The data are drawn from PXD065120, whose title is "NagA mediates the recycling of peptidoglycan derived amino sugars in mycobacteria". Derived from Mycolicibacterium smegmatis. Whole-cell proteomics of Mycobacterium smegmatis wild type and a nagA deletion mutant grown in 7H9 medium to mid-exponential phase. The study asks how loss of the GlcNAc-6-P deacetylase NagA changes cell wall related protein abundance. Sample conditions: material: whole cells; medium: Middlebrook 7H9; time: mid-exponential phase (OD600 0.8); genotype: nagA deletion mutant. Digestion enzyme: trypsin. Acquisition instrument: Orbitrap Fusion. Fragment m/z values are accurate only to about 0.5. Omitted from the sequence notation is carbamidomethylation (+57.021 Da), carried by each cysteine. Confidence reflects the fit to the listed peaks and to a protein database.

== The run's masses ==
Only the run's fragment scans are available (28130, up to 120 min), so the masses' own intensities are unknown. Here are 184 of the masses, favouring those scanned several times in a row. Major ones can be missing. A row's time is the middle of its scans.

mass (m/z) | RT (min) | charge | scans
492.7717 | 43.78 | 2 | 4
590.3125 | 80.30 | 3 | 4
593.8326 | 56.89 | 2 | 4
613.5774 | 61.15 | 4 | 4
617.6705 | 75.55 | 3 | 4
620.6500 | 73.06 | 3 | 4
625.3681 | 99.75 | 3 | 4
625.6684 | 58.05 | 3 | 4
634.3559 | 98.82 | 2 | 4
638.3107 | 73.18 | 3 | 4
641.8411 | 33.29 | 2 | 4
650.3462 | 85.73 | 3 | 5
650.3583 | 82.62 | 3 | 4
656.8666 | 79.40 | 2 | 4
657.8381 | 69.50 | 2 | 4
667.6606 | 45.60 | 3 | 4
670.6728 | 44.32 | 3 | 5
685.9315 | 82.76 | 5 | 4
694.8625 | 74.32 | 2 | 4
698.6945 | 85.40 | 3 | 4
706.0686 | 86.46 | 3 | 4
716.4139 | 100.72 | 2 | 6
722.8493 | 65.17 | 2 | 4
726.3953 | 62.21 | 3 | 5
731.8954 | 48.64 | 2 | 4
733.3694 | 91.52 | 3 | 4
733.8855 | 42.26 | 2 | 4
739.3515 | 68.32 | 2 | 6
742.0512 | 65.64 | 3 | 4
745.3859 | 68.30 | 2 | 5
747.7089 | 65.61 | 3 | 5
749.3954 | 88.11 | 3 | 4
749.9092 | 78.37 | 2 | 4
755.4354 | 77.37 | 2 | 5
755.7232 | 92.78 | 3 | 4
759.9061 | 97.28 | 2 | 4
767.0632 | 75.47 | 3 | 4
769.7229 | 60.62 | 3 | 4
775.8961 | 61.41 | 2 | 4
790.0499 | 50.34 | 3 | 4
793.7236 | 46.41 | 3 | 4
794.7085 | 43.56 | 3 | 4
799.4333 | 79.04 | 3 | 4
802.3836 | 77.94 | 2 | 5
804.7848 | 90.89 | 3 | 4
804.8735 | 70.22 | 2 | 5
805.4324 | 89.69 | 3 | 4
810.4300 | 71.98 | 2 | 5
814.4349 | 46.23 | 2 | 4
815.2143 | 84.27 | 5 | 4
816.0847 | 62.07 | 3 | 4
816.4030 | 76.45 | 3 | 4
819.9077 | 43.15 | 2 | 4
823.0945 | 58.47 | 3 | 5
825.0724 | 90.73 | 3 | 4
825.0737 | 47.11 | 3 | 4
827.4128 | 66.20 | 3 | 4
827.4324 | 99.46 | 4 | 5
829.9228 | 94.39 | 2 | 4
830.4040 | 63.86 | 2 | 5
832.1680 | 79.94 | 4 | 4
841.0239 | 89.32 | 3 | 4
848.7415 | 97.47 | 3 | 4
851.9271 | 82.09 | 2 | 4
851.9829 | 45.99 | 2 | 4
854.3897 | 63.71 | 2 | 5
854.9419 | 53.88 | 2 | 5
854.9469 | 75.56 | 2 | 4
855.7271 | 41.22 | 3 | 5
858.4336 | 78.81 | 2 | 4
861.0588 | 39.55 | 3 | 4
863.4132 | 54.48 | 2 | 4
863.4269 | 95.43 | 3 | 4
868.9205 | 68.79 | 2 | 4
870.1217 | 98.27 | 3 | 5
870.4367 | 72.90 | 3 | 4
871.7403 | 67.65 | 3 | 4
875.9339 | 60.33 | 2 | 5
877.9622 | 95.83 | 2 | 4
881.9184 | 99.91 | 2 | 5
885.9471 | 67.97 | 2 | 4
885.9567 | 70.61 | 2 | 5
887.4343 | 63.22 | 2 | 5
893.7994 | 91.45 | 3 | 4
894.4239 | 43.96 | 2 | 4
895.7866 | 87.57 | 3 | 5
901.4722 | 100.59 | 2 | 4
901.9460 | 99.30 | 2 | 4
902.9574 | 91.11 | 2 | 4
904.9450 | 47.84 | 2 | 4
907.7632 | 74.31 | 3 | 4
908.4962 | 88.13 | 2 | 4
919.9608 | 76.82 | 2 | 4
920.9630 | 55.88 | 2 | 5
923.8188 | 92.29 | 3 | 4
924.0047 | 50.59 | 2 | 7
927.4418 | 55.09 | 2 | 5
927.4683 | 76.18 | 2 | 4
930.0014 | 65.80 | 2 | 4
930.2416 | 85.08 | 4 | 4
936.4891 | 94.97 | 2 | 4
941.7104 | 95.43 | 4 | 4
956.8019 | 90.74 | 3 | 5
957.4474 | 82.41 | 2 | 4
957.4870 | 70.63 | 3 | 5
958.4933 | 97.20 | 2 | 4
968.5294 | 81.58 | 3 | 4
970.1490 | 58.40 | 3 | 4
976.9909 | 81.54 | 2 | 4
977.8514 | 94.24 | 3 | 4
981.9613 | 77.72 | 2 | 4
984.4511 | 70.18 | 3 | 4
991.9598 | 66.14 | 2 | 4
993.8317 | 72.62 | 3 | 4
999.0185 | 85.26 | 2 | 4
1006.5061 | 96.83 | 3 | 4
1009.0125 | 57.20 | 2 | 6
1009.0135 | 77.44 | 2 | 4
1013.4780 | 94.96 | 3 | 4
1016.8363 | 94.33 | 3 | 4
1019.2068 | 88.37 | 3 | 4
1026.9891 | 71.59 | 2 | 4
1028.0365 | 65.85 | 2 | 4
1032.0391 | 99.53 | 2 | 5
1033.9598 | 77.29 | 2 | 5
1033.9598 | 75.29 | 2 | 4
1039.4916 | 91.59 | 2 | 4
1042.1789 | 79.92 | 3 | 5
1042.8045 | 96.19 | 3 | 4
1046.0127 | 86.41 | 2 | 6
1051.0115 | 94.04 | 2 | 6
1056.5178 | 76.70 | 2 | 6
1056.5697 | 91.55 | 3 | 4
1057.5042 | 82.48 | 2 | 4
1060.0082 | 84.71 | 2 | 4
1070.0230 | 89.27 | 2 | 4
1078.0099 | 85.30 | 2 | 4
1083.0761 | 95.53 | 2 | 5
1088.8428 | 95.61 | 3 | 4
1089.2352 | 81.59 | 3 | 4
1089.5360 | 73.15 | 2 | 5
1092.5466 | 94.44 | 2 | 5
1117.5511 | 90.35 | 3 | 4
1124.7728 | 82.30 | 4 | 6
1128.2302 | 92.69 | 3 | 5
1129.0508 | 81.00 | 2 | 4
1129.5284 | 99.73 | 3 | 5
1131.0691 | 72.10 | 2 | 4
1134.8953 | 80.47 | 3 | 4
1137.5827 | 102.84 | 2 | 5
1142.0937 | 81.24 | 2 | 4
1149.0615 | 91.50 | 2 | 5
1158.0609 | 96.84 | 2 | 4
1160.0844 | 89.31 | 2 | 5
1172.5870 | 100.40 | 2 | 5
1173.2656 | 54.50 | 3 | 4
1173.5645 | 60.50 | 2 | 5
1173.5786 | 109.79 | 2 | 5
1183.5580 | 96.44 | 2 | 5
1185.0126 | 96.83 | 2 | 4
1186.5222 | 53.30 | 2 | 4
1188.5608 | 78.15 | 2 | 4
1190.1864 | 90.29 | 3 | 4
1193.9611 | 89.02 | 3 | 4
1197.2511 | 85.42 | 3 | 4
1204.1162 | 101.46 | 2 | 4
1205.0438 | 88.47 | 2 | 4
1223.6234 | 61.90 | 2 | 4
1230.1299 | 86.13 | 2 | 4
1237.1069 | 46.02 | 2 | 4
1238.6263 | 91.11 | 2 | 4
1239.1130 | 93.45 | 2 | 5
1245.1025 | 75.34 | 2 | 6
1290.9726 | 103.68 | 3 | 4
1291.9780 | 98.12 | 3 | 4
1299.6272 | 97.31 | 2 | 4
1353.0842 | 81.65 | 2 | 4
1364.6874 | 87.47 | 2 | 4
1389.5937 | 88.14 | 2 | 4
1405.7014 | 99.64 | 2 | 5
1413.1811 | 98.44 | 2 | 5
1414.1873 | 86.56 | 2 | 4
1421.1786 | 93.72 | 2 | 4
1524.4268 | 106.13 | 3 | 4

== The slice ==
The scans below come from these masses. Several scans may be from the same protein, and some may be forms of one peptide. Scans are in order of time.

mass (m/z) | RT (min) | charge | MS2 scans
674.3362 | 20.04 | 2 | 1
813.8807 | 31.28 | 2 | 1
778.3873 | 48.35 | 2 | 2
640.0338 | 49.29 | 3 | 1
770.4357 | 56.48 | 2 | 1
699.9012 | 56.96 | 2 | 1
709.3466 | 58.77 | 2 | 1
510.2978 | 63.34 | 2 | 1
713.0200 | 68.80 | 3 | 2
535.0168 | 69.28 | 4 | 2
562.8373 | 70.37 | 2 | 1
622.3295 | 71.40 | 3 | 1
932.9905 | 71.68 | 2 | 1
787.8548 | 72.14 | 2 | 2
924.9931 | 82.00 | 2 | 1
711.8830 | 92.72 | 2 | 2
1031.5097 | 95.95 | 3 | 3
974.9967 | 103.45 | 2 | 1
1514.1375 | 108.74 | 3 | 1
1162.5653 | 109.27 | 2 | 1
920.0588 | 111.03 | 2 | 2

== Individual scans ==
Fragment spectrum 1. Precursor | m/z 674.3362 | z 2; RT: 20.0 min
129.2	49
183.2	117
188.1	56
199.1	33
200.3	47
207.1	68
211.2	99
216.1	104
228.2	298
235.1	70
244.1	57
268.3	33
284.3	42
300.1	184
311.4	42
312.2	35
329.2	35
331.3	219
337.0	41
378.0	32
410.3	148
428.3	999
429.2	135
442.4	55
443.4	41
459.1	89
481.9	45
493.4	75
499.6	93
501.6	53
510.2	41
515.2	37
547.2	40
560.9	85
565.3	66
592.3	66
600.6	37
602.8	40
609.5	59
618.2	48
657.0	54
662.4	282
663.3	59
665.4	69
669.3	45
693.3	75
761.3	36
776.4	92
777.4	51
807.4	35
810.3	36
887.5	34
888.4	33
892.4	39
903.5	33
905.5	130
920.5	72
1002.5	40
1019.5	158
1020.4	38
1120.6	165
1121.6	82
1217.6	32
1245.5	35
Ions assigned: [(129.2, "y1-H2O"), (200.3, "a2"), (211.2, "b2-NH3"), (216.1, "y2-H2O"), (228.2, "b2"), (329.2, "b3"), (331.3, "y3"), (410.3, "y4-H2O"), (428.3, "y4"), (429.2, "y4 isotope"), (560.9, "y10++"), (565.3, "y5"), (662.4, "y6"), (663.3, "y6 isotope"), (665.4, "prec-H2O++"), (669.3, "b6-NH3"), (776.4, "y7"), (777.4, "y7 isotope"), (887.5, "y8-H2O"), (892.4, "a8"), (905.5, "y8"), (920.5, "b8"), (1002.5, "y9-NH3"), (1019.5, "y9"), (1020.4, "y9 isotope"), (1120.6, "y10"), (1121.6, "y10 isotope"), (1217.6, "y11-NH3")]
Sequence: LNTNENPHPPSK (near certain)
Source protein: Histidinol-phosphate aminotransferase (hisC, A0QX82)

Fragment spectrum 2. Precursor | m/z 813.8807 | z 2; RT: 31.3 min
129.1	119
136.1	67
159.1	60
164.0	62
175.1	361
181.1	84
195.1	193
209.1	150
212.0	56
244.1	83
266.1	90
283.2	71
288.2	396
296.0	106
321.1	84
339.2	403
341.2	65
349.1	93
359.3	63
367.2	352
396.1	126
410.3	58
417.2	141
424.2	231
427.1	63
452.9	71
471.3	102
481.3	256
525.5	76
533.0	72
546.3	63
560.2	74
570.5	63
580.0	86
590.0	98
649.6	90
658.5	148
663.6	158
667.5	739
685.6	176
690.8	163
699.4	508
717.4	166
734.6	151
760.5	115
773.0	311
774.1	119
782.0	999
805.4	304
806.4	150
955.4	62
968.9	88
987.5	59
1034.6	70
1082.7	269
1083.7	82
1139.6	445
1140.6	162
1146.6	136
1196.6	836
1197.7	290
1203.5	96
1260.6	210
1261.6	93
Ions assigned: [(159.1, "b2"), (175.1, "y1"), (212.0, "b3-H2O"), (288.2, "y2"), (339.2, "a4"), (349.1, "b4-H2O"), (367.2, "b4"), (396.1, "a5"), (417.2, "y3"), (424.2, "b5"), (481.3, "b6"), (525.5, "y8++"), (546.3, "y4"), (560.2, "b7-H2O"), (699.4, "y12++"), (806.4, "y6"), (1146.6, "y9"), (1203.5, "y10"), (1260.6, "y11"), (1261.6, "y11 isotope")]
Sequence: ASAHGGPENM[Oxidation]IEELR (near certain)
Source protein: Acetyl-coenzyme A synthetase (acsA, A0R5G1)

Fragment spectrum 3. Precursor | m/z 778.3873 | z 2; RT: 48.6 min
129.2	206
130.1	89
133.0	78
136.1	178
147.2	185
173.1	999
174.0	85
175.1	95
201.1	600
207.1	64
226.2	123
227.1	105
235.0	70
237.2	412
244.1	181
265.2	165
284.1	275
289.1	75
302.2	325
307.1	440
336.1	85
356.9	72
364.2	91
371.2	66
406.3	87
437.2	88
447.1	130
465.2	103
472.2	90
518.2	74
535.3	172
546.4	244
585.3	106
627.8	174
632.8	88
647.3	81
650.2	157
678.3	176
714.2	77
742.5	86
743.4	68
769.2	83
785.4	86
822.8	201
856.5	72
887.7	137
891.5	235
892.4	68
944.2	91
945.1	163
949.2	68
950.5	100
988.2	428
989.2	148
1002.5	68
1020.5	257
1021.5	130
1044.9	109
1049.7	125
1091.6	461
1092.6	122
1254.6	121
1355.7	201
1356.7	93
Ions assigned: [(129.2, "y1-H2O"), (136.1, "immonium Y"), (147.2, "y1"), (173.1, "a2"), (201.1, "b2"), (284.1, "b3-H2O"), (289.1, "y2-H2O"), (302.2, "b3"), (307.1, "y2"), (406.3, "y3"), (437.2, "a4 or y7-H2O++"), (465.2, "b4"), (535.3, "y4"), (546.4, "y9++"), (627.8, "y10++"), (647.3, "b6-H2O"), (650.2, "y5"), (678.3, "y11++"), (891.5, "y7"), (892.4, "y7 isotope"), (1002.5, "y8-H2O"), (1020.5, "y8"), (1091.6, "y9"), (1092.6, "y9 isotope"), (1254.6, "y10"), (1355.7, "y11"), (1356.7, "y11 isotope")]
Sequence: SITYAELKDEVCK (near certain)
Source protein: Acetyl-coenzyme A synthetase (acsA, A0R5G1)

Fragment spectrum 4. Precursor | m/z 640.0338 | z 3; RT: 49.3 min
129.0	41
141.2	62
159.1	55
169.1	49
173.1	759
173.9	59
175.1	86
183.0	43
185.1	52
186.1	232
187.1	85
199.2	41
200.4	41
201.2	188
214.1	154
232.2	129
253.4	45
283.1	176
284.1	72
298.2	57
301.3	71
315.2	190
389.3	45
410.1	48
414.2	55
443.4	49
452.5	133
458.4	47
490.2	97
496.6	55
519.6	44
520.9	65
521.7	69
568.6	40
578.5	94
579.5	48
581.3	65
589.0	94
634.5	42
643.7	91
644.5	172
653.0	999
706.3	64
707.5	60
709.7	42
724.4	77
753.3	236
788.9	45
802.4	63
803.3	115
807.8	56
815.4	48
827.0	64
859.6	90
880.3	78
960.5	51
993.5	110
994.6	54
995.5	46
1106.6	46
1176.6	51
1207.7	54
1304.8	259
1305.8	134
Ions assigned: [(173.1, "a2"), (201.2, "b2"), (298.2, "b3-NH3"), (315.2, "b3"), (389.3, "y4"), (414.2, "b4"), (490.2, "y5"), (589.0, "b11-H2O++"), (653.0, "y12++"), (709.7, "y13++"), (724.4, "y7"), (753.3, "y14++"), (802.4, "y15++"), (859.6, "y16++"), (993.5, "y9"), (994.6, "y9 isotope"), (1106.6, "y10"), (1207.7, "y11"), (1304.8, "y12"), (1305.8, "y12 isotope")]
Sequence: TVNVSIPTILRPHTGGQK (near certain)
Source protein: ThiS family protein (MSMEG_4906, A0R1X3)

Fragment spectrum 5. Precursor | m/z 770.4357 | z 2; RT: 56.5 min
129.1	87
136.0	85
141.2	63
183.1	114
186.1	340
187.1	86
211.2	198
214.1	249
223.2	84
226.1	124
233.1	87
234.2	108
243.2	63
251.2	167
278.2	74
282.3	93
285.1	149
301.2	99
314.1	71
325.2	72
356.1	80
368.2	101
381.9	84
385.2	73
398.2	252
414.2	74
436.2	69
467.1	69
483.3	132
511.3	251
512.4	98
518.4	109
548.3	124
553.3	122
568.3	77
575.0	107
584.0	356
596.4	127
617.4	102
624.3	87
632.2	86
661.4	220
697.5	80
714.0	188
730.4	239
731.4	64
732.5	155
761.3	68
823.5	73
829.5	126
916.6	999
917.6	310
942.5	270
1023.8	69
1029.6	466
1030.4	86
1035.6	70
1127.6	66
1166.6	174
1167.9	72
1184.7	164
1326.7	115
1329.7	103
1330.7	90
Ions assigned: [(136.0, "immonium Y"), (183.1, "a2"), (211.2, "b2"), (356.1, "b3-H2O"), (483.3, "a4"), (511.3, "b4"), (512.4, "b4 isotope"), (575.0, "y11-H2O++"), (584.0, "y11++"), (596.4, "a5"), (617.4, "y6"), (624.3, "b5"), (714.0, "y13++"), (730.4, "y7"), (731.4, "y7 isotope"), (761.3, "prec-H2O++"), (829.5, "y8"), (916.6, "y9"), (917.6, "y9 isotope"), (1029.6, "y10"), (1030.4, "y10 isotope"), (1166.6, "y11"), (1329.7, "y12"), (1330.7, "y12 isotope")]
Sequence: LPYHLSVLTQAAAR (near certain)
Source protein: Histidinol-phosphate aminotransferase (hisC, A0QX82)

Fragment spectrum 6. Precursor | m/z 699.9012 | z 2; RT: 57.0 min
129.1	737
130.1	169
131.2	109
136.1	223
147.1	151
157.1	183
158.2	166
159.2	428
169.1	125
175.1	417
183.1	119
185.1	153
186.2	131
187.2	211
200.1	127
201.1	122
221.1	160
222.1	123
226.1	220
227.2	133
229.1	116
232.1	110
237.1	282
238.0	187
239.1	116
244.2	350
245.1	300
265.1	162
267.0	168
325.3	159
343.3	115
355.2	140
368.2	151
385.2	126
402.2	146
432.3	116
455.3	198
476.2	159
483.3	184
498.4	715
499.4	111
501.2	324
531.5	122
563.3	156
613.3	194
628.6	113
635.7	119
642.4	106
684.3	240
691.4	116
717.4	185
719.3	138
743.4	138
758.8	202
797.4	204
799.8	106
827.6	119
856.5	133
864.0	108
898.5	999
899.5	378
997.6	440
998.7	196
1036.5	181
Ions assigned: [(157.1, "y1-H2O"), (159.2, "b2"), (175.1, "y1"), (368.2, "y3-NH3"), (385.2, "y3 or b4-NH3"), (402.2, "b4"), (483.3, "b5-H2O"), (498.4, "y4"), (499.4, "y4 isotope"), (501.2, "b5"), (613.3, "y5"), (684.3, "y6"), (797.4, "y7"), (898.5, "y8"), (899.5, "y8 isotope"), (997.6, "y9"), (998.7, "y9 isotope")]
Sequence: SADKVTLADLPLR (near certain)
Source protein: Histidinol-phosphate aminotransferase (hisC, A0QX82)

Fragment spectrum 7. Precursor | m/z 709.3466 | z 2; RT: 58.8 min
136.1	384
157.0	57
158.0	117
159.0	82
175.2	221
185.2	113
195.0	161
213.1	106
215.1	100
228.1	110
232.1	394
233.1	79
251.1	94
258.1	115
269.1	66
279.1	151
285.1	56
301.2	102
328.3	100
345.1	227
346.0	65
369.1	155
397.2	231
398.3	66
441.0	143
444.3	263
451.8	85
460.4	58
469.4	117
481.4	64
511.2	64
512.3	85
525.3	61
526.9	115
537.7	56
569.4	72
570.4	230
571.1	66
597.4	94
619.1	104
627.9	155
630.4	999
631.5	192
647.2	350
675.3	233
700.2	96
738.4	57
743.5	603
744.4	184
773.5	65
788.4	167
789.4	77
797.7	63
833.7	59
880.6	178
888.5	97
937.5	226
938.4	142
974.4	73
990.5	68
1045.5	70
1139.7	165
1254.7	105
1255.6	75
Ions assigned: [(175.2, "y1"), (215.1, "y2-NH3"), (232.1, "y2"), (251.1, "a2"), (279.1, "b2"), (328.3, "y3-NH3"), (345.1, "y3"), (441.0, "y7++"), (444.3, "y4"), (469.4, "y8++"), (526.9, "y9++"), (570.4, "y10++"), (627.9, "y11++"), (630.4, "y5"), (631.5, "y5 isotope"), (675.3, "b6"), (700.2, "prec-H2O++"), (743.5, "y6"), (744.4, "y6 isotope"), (788.4, "b7"), (789.4, "b7 isotope"), (880.6, "y7"), (937.5, "y8"), (938.4, "y8 isotope"), (974.4, "b8"), (1045.5, "a9"), (1139.7, "y10"), (1254.7, "y11"), (1255.6, "y11 isotope")]
Sequence: YDSDGHIWVLGR (near certain)
Source protein: Acetyl-coenzyme A synthetase (acsA, A0R5G1)

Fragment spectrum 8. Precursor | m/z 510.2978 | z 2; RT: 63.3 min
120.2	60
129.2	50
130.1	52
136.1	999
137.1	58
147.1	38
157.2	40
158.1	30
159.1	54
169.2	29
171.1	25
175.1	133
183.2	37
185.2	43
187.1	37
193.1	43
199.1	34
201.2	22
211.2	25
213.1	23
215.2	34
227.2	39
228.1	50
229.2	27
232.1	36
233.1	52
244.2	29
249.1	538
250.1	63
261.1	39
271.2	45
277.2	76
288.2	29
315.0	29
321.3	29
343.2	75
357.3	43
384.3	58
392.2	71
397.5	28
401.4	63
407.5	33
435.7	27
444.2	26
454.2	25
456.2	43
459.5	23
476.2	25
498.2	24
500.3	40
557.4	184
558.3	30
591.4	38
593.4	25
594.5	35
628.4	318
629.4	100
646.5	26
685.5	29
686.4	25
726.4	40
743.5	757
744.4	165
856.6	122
Ions assigned: [(157.2, "y1-H2O"), (175.1, "y1"), (249.1, "a2"), (271.2, "y2-NH3"), (277.2, "b2"), (288.2, "y2"), (384.3, "y3-NH3"), (392.2, "b3"), (401.4, "y3"), (500.3, "y4"), (557.4, "y5"), (558.3, "y5 isotope"), (591.4, "a6"), (628.4, "y6"), (629.4, "y6 isotope"), (726.4, "y7-NH3"), (743.5, "y7"), (744.4, "y7 isotope"), (856.6, "y8")]
Sequence: YLDAGVLIR (near certain)
Source protein: Histidinol-phosphate aminotransferase (hisC, A0QX82)

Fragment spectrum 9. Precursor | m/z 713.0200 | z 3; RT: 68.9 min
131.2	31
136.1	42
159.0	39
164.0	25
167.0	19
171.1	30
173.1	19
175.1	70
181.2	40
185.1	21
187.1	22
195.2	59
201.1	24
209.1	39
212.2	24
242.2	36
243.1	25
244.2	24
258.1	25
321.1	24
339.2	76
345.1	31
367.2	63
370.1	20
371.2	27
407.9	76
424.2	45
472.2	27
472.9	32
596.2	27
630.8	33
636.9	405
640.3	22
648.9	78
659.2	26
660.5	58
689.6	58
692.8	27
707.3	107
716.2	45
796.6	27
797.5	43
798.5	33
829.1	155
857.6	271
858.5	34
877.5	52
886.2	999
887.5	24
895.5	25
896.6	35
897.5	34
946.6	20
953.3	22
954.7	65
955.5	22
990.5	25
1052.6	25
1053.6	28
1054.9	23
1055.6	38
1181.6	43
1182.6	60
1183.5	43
Compared with scan 2, the neutral mass is about 510.29 Da heavier. The peaks in common include that scan's b2, b4, b5 and y1.
Ions assigned: [(131.2, "a2"), (159.0, "b2"), (175.1, "y1"), (339.2, "a4"), (345.1, "y3"), (367.2, "b4"), (424.2, "b5"), (636.9, "y17+++"), (707.3, "b8"), (829.1, "y14++"), (857.6, "y15++"), (886.2, "y16++"), (946.6, "b18++")]
Sequence: ASAHGGPENMIEELRAEVAR (near certain)
Source protein: Acetyl-coenzyme A synthetase (acsA, A0R5G1)

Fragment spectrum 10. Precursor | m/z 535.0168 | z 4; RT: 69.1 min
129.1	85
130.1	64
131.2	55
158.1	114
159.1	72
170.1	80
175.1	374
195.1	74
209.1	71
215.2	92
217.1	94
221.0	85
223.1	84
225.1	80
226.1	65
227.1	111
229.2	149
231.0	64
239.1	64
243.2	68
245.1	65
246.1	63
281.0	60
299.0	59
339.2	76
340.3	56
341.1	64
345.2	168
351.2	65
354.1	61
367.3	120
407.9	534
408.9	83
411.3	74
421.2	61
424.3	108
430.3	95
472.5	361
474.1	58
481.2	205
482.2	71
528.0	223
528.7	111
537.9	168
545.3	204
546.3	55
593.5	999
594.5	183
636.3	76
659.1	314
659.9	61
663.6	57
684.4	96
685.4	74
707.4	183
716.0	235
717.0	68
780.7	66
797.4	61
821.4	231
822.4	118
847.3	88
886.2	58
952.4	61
The same neutral mass as scan 9, in a different charge state and at about the same time. Shared peaks include scan 9's b4, b5, b8, y1 and y3.
Ions assigned: [(158.1, "y1-NH3"), (175.1, "y1"), (229.2, "y2-NH3"), (339.2, "a4"), (345.2, "y3"), (351.2, "y6++"), (367.3, "b4"), (407.9, "y7++"), (411.3, "b9++"), (424.3, "b5"), (472.5, "y8++"), (481.2, "b6"), (482.2, "b6 isotope"), (545.3, "y5"), (546.3, "y5 isotope"), (593.5, "y10++"), (659.1, "y11++"), (684.4, "y6-NH3"), (707.4, "b8"), (716.0, "y12++"), (821.4, "b9"), (822.4, "b9 isotope"), (952.4, "b10")]
Sequence: ASAHGGPENMIEELRAEVAR (near certain)
Source protein: Acetyl-coenzyme A synthetase (acsA, A0R5G1)

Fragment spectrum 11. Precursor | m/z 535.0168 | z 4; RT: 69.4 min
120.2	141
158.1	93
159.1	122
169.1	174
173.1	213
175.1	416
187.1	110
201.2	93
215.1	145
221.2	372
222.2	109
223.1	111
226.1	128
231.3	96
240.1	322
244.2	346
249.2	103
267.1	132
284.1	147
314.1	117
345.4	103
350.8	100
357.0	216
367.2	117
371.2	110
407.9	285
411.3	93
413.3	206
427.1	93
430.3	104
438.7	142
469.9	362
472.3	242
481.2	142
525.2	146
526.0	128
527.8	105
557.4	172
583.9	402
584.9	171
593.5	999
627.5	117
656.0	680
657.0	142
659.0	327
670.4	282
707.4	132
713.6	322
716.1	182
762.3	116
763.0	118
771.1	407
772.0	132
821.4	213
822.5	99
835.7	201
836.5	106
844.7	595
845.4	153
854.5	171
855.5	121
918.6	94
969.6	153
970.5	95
The same precursor as scan 10 and at about the same time. The peaks in common include scan 10's b8, b9, b9++, y1, y7++, y10++, y11++ and y12++.
Ions assigned: [(158.1, "y1-NH3"), (159.1, "b2"), (173.1, "y3++"), (175.1, "y1"), (367.2, "b4"), (407.9, "y7++"), (411.3, "b9++"), (481.2, "b6"), (593.5, "y10++"), (659.0, "y11++"), (707.4, "b8"), (716.1, "y12++"), (821.4, "b9"), (822.5, "b9 isotope")]
Sequence: ASAHGGPENMIEELRAEVAR (near certain)
Source protein: Acetyl-coenzyme A synthetase (acsA, A0R5G1)

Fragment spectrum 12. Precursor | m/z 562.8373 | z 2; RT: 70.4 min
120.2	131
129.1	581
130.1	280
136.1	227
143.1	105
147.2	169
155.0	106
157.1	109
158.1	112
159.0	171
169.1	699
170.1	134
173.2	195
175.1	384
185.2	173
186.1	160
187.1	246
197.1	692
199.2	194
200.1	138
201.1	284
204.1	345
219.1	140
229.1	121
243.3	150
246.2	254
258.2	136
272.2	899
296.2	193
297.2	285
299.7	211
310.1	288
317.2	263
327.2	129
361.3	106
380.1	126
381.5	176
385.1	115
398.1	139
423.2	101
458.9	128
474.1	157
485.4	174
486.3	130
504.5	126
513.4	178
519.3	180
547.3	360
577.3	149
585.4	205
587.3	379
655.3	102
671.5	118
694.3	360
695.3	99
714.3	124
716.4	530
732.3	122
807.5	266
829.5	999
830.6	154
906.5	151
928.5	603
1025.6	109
Ions assigned: [(157.1, "y1-H2O"), (158.1, "y1-NH3"), (169.1, "a2"), (175.1, "y1"), (197.1, "b2"), (229.1, "y2-NH3"), (246.2, "y2"), (296.2, "b3"), (474.1, "y4"), (513.4, "y9++"), (587.3, "y5"), (716.4, "y6"), (829.5, "y7"), (830.6, "y7 isotope"), (928.5, "y8"), (1025.6, "y9")]
Sequence: VPVLEIVEAR (near certain)
Source protein: DUF8129 domain-containing protein (MSMEI_5197, I7GDX8)

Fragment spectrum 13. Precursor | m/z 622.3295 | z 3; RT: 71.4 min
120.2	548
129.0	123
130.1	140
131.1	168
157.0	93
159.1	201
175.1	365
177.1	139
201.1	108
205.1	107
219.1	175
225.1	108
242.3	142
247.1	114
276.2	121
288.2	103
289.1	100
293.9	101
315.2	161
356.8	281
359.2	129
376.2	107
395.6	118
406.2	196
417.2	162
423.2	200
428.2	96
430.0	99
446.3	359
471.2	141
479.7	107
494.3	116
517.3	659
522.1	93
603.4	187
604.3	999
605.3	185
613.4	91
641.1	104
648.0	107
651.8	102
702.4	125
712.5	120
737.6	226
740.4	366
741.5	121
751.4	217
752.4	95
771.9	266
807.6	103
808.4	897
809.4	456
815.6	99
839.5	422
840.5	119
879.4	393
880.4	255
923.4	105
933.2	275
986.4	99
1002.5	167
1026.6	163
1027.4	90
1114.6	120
Ions assigned: [(120.2, "immonium F"), (175.1, "y1"), (288.2, "y2"), (359.2, "y3"), (376.2, "y7++"), (417.2, "b4"), (428.2, "y4-H2O"), (446.3, "y4"), (517.3, "y5"), (604.3, "y6"), (605.3, "y6 isotope"), (740.4, "b7"), (741.5, "b7 isotope"), (751.4, "y7"), (752.4, "y7 isotope"), (808.4, "y8"), (809.4, "y8 isotope"), (839.5, "b8"), (840.5, "b8 isotope"), (879.4, "y9"), (880.4, "y9 isotope"), (1026.6, "y10"), (1027.4, "y10 isotope"), (1114.6, "b11")]
Sequence: LGVM[Oxidation]HSVVFAGFSASALR (near certain)
Source protein: Acetyl-coenzyme A synthetase (acsA, A0R5G1)

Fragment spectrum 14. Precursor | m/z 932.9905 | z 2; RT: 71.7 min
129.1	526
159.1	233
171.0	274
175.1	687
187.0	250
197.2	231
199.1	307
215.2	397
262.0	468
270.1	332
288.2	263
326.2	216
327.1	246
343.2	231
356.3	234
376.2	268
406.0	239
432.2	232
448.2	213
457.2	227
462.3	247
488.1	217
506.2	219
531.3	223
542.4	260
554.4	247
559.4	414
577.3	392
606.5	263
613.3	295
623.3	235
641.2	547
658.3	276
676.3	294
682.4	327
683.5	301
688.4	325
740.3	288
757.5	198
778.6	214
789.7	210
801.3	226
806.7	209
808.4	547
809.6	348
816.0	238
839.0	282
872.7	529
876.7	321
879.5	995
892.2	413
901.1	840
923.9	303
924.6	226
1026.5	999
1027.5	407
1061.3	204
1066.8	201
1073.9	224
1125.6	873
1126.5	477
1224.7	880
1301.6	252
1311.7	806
The same neutral mass as scan 13, at another charge and at about the same time. The peaks in common include scan 13's b7, y1, y2, y8, y9 and y10.
Ions assigned: [(171.0, "b2"), (175.1, "y1"), (270.1, "b3"), (288.2, "y2"), (554.4, "b5"), (613.3, "a6"), (623.3, "b6-H2O"), (641.2, "b6"), (740.3, "b7"), (808.4, "y8"), (839.0, "y16-H2O++"), (876.7, "y17++"), (879.5, "y9"), (923.9, "prec-H2O++"), (1026.5, "y10"), (1027.5, "y10 isotope"), (1125.6, "y11"), (1126.5, "y11 isotope"), (1224.7, "y12"), (1311.7, "y13")]
Sequence: LGVM[Oxidation]HSVVFAGFSASALR (near certain)
Source protein: Acetyl-coenzyme A synthetase (acsA, A0R5G1)

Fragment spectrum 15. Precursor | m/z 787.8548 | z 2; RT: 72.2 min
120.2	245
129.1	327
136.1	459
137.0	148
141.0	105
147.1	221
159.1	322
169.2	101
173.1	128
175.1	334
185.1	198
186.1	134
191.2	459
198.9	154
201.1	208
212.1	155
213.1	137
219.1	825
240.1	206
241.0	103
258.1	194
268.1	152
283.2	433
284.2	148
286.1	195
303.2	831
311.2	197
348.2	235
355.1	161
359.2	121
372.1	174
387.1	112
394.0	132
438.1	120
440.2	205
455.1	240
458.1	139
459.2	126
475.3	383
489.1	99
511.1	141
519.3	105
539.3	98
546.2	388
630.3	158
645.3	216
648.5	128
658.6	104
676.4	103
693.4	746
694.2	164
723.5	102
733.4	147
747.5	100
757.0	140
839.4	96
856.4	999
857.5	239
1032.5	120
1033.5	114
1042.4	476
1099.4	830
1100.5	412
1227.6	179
Ions assigned: [(136.1, "immonium Y"), (159.1, "immonium W"), (175.1, "y1"), (191.2, "a2"), (201.1, "b2-H2O"), (219.1, "b2"), (286.1, "y3-NH3"), (303.2, "y3"), (348.2, "b3"), (458.1, "y5-NH3 or b4-H2O"), (475.3, "y5"), (546.2, "y6"), (676.4, "y7-NH3"), (693.4, "y7"), (694.2, "y7 isotope"), (856.4, "y8"), (857.5, "y8 isotope"), (1042.4, "y9"), (1099.4, "y10"), (1227.6, "y11")]
Sequence: FAEQGWYFAGDGAR (near certain)
Source protein: Acetyl-coenzyme A synthetase (acsA, A0R5G1)

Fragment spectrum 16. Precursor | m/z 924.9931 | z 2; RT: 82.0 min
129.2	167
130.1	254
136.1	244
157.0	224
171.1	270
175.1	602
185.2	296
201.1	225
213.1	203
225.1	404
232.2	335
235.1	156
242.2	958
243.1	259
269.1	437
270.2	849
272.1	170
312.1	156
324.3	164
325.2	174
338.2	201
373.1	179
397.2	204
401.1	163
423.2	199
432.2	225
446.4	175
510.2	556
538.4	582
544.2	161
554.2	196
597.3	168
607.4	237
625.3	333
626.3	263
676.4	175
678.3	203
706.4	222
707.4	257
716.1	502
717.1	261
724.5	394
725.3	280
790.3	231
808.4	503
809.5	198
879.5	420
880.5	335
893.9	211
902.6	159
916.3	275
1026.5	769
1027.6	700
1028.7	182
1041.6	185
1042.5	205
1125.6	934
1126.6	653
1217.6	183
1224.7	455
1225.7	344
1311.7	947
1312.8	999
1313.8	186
Against scan 14, this peptide measures about 15.99 Da lighter. Recurring here: that scan's b3, y1, y8, y9, y10, y11, y12 and y13. Shifted by that mass: that scan's b5 to 538.4, b6 to 625.3, b7 to 724.5.
Ions assigned: [(171.1, "b2"), (175.1, "y1"), (242.2, "a3"), (270.2, "b3"), (401.1, "b4"), (446.4, "y4"), (538.4, "b5"), (597.3, "a6"), (607.4, "b6-H2O"), (625.3, "b6"), (706.4, "b7-H2O"), (707.4, "b7-NH3"), (724.5, "b7"), (808.4, "y8"), (809.5, "y8 isotope"), (879.5, "y9"), (916.3, "prec-H2O++"), (1026.5, "y10"), (1041.6, "b10"), (1125.6, "y11"), (1126.6, "y11 isotope"), (1217.6, "a12"), (1224.7, "y12"), (1225.7, "y12 isotope"), (1311.7, "y13")]
Sequence: LGVMHSVVFAGFSASALR (near certain)
Source protein: Acetyl-coenzyme A synthetase (acsA, A0R5G1)

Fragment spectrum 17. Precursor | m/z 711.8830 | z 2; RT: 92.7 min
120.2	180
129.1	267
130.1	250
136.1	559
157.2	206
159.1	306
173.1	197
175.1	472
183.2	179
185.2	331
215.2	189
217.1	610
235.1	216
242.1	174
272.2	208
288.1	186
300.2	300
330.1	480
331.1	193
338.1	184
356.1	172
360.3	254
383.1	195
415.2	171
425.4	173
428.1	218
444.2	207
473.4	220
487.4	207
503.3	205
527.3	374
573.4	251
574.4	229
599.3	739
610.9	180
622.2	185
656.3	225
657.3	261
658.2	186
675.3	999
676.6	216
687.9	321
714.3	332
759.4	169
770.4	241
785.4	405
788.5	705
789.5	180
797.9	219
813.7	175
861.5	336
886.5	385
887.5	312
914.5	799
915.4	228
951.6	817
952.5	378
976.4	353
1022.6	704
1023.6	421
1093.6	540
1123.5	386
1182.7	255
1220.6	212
Ions assigned: [(136.1, "immonium Y"), (157.2, "y1-H2O"), (175.1, "y1"), (217.1, "b2"), (330.1, "b3"), (383.1, "b4-H2O"), (415.2, "y4-NH3"), (444.2, "a5"), (503.3, "y5"), (574.4, "y6"), (675.3, "y7"), (770.4, "y8-H2O"), (788.5, "y8"), (789.5, "y8 isotope"), (951.6, "y9"), (952.5, "y9 isotope"), (1022.6, "y10"), (1023.6, "y10 isotope"), (1093.6, "y11"), (1220.6, "a13")]
Sequence: TDLAAYLTAATGVR (near certain)
Source protein: Histidinol-phosphate aminotransferase (hisC, A0QX82)

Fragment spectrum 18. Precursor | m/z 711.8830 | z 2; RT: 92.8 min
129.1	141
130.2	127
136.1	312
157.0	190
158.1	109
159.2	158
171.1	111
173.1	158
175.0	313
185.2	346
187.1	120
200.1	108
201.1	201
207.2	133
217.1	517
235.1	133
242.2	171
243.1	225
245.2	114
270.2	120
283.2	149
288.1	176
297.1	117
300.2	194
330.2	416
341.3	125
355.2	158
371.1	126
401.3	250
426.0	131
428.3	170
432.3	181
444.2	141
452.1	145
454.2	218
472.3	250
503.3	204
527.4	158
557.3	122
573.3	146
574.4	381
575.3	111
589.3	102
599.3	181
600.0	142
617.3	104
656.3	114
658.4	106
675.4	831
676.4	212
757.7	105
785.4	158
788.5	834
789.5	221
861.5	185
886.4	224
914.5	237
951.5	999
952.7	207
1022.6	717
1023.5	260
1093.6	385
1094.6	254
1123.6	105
The same precursor as scan 17 and at about the same time. Recurring here: scan 17's y1, y5, y6, y7, y8, y9, y10 and y11.
Ions assigned: [(136.1, "immonium Y"), (175.0, "y1"), (217.1, "b2"), (330.2, "b3"), (401.3, "b4"), (432.3, "y4"), (444.2, "a5"), (454.2, "b5-H2O"), (472.3, "b5"), (503.3, "y5"), (557.3, "y6-NH3"), (574.4, "y6"), (575.3, "y6 isotope"), (617.3, "b6-H2O"), (658.4, "y7-NH3"), (675.4, "y7"), (676.4, "y7 isotope"), (788.5, "y8"), (789.5, "y8 isotope"), (951.5, "y9"), (952.7, "y9 isotope"), (1022.6, "y10"), (1023.5, "y10 isotope"), (1093.6, "y11"), (1094.6, "y11 isotope")]
Sequence: TDLAAYLTAATGVR (near certain)
Source protein: Histidinol-phosphate aminotransferase (hisC, A0QX82)

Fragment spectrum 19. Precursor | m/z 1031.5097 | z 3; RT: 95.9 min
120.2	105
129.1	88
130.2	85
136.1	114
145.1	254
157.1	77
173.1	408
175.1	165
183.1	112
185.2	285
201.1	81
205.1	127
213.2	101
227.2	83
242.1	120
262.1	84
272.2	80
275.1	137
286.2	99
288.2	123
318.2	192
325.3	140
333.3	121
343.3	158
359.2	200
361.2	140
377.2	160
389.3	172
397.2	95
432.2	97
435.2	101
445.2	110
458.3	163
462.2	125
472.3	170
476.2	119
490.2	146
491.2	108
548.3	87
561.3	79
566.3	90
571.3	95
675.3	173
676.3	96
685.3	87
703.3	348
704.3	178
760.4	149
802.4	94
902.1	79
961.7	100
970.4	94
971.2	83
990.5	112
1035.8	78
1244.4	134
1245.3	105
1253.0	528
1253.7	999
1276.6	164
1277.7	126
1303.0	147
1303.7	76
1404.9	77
Ions assigned: [(120.2, "immonium F"), (136.1, "immonium Y"), (145.1, "a2"), (157.1, "y1-H2O"), (173.1, "b2"), (175.1, "y1"), (262.1, "y2"), (286.2, "b3"), (333.3, "y3"), (343.3, "b4"), (445.2, "y7++"), (462.2, "a5"), (472.3, "b5-H2O"), (490.2, "b5"), (561.3, "a6"), (571.3, "b6-H2O"), (760.4, "y6"), (970.4, "y17++"), (990.5, "y8"), (1035.8, "y18++"), (1253.0, "y22++"), (1276.6, "y11"), (1277.7, "y11 isotope")]
Sequence: TAIGFVPSYSMHPIISDGTQTEWLQASR (near certain)
Source protein: Histidinol-phosphate aminotransferase (hisC, A0QX82)

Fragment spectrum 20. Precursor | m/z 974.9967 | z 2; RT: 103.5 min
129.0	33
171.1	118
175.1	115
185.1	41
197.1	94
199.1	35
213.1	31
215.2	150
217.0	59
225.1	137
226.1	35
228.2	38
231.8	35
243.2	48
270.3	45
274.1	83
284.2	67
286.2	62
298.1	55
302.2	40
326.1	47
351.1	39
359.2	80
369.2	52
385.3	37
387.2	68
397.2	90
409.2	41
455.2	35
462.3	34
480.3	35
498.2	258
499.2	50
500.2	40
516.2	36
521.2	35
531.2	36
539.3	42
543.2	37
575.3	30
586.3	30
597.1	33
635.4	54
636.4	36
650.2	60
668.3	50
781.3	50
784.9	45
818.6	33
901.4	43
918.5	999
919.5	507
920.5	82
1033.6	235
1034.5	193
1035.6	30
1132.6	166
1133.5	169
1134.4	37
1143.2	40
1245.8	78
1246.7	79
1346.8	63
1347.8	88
Ions assigned: [(175.1, "y1"), (215.2, "a2"), (225.1, "b2-H2O"), (243.2, "b2"), (270.3, "y2-H2O"), (359.2, "y3"), (387.2, "a4"), (397.2, "b4-H2O"), (498.2, "b5-H2O"), (516.2, "b5"), (575.3, "a6"), (586.3, "b6-NH3"), (635.4, "y5"), (918.5, "y8"), (919.5, "y8 isotope"), (1033.6, "y9"), (1034.5, "y9 isotope"), (1132.6, "y10"), (1245.8, "y11"), (1346.8, "y12")]
Sequence: ELGDTSTLVDPSVFEAIR (near certain)
Source protein: Acetyl-coenzyme A synthetase (acsA, A0R5G1)

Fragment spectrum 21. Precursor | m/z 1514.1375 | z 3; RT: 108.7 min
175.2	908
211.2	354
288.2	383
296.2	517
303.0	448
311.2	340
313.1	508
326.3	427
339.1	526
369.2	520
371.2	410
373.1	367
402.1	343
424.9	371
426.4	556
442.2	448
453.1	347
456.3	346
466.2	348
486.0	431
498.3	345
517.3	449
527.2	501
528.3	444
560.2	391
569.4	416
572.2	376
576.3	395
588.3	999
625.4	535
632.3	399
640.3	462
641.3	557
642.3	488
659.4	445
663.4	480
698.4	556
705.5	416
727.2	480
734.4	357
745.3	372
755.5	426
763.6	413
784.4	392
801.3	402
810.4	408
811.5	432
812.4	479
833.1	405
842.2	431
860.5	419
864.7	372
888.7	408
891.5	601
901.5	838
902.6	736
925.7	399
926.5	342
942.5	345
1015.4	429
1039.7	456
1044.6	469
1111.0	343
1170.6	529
Ions assigned: nothing assigned
Sequence: unidentified

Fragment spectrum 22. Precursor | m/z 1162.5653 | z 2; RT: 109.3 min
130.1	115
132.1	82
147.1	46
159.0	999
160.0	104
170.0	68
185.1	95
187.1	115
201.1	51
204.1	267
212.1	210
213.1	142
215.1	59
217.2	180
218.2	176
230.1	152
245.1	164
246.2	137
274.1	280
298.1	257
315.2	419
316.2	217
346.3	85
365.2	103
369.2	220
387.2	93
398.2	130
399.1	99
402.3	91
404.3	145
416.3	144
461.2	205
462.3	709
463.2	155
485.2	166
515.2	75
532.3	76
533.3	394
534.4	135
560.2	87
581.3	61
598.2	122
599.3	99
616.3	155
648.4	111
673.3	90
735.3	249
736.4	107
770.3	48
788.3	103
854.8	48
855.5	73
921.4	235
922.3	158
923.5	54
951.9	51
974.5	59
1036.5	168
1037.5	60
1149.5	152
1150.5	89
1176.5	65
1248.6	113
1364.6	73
Ions assigned: [(130.1, "y1-NH3"), (147.1, "y1"), (159.0, "immonium W"), (218.2, "y2"), (365.2, "y3"), (369.2, "b3-H2O"), (387.2, "b3"), (462.3, "y4"), (463.2, "y4 isotope"), (533.3, "y5"), (534.4, "y5 isotope"), (598.2, "b5-H2O"), (616.3, "b5"), (648.4, "y6"), (735.3, "y7"), (736.4, "y7 isotope"), (854.8, "y15++"), (921.4, "y8"), (922.3, "y8 isotope"), (1036.5, "y9"), (1037.5, "y9 isotope"), (1149.5, "y10"), (1150.5, "y10 isotope"), (1248.6, "y11")]
Sequence: LSWQTPFTDVLDWSDAPFAK (near certain)
Source protein: Acetyl-coenzyme A synthetase (acsA, A0R5G1)

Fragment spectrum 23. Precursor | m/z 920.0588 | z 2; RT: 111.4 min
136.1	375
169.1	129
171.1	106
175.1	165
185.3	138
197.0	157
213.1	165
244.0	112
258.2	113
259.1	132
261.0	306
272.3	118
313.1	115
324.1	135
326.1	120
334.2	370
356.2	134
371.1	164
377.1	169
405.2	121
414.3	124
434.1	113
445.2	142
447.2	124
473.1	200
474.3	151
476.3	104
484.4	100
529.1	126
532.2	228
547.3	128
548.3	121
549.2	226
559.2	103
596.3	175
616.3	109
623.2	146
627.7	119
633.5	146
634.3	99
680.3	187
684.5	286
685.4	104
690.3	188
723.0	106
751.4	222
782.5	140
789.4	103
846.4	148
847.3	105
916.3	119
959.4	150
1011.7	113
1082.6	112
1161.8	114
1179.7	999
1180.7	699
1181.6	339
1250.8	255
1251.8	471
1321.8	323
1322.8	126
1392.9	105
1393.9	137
Ions assigned: [(136.1, "immonium Y"), (171.1, "b2"), (175.1, "y1"), (334.2, "b3"), (447.2, "b4"), (684.5, "y6"), (685.4, "y6 isotope"), (1011.7, "y9"), (1082.6, "y10"), (1179.7, "y11"), (1180.7, "y11 isotope"), (1250.8, "y12"), (1321.8, "y13"), (1322.8, "y13 isotope"), (1392.9, "y14")]
Sequence: LGYLAAAPAVIDALLLVR (near certain)
Source protein: Histidinol-phosphate aminotransferase (hisC, A0QX82)

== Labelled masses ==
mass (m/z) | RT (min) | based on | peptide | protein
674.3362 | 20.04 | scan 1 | LNTNENPHPPSK | hisC
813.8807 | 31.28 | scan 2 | ASAHGGPENM[Oxidation]IEELR | acsA
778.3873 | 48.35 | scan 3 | SITYAELKDEVCK | acsA
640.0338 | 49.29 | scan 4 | TVNVSIPTILRPHTGGQK | ThiS family protein (A0R1X3)
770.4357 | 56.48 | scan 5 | LPYHLSVLTQAAAR | hisC
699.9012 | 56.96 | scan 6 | SADKVTLADLPLR | hisC
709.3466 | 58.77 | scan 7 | YDSDGHIWVLGR | acsA
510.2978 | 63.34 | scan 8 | YLDAGVLIR | hisC
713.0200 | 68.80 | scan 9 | ASAHGGPENMIEELRAEVAR | acsA
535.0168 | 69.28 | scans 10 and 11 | ASAHGGPENMIEELRAEVAR | acsA
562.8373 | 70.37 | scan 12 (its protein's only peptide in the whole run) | VPVLEIVEAR | DUF8129 domain-containing protein (I7GDX8) (rests on one peptide)
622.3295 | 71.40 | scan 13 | LGVM[Oxidation]HSVVFAGFSASALR | acsA
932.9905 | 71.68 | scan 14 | LGVM[Oxidation]HSVVFAGFSASALR | acsA
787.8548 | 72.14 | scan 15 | FAEQGWYFAGDGAR | acsA
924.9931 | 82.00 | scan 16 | LGVMHSVVFAGFSASALR | acsA
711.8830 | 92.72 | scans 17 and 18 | TDLAAYLTAATGVR | hisC
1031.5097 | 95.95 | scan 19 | TAIGFVPSYSMHPIISDGTQTEWLQASR | hisC
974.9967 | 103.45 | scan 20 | ELGDTSTLVDPSVFEAIR | acsA
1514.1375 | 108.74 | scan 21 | unknown | -
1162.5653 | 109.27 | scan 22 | LSWQTPFTDVLDWSDAPFAK | acsA
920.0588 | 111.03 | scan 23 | LGYLAAAPAVIDALLLVR | hisC

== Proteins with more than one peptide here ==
- Scans 1, 5, 6, 8, 17, 18, 19 and 23: 7 peptides of Histidinol-phosphate aminotransferase (hisC, A0QX82). These scans cover residues 2-14, 34-45, 75-88, 117-144, 240-271 and 328-336 of its 379 residues.
- Scans 2, 3, 7, 9, 10, 11, 13, 14, 15, 16, 20 and 22: 8 peptides of Acetyl-coenzyme A synthetase (acsA, A0R5G1). These scans cover residues 337-356, 396-408, 444-461, 786-811, 863-882 and 920-937 of its 940 residues.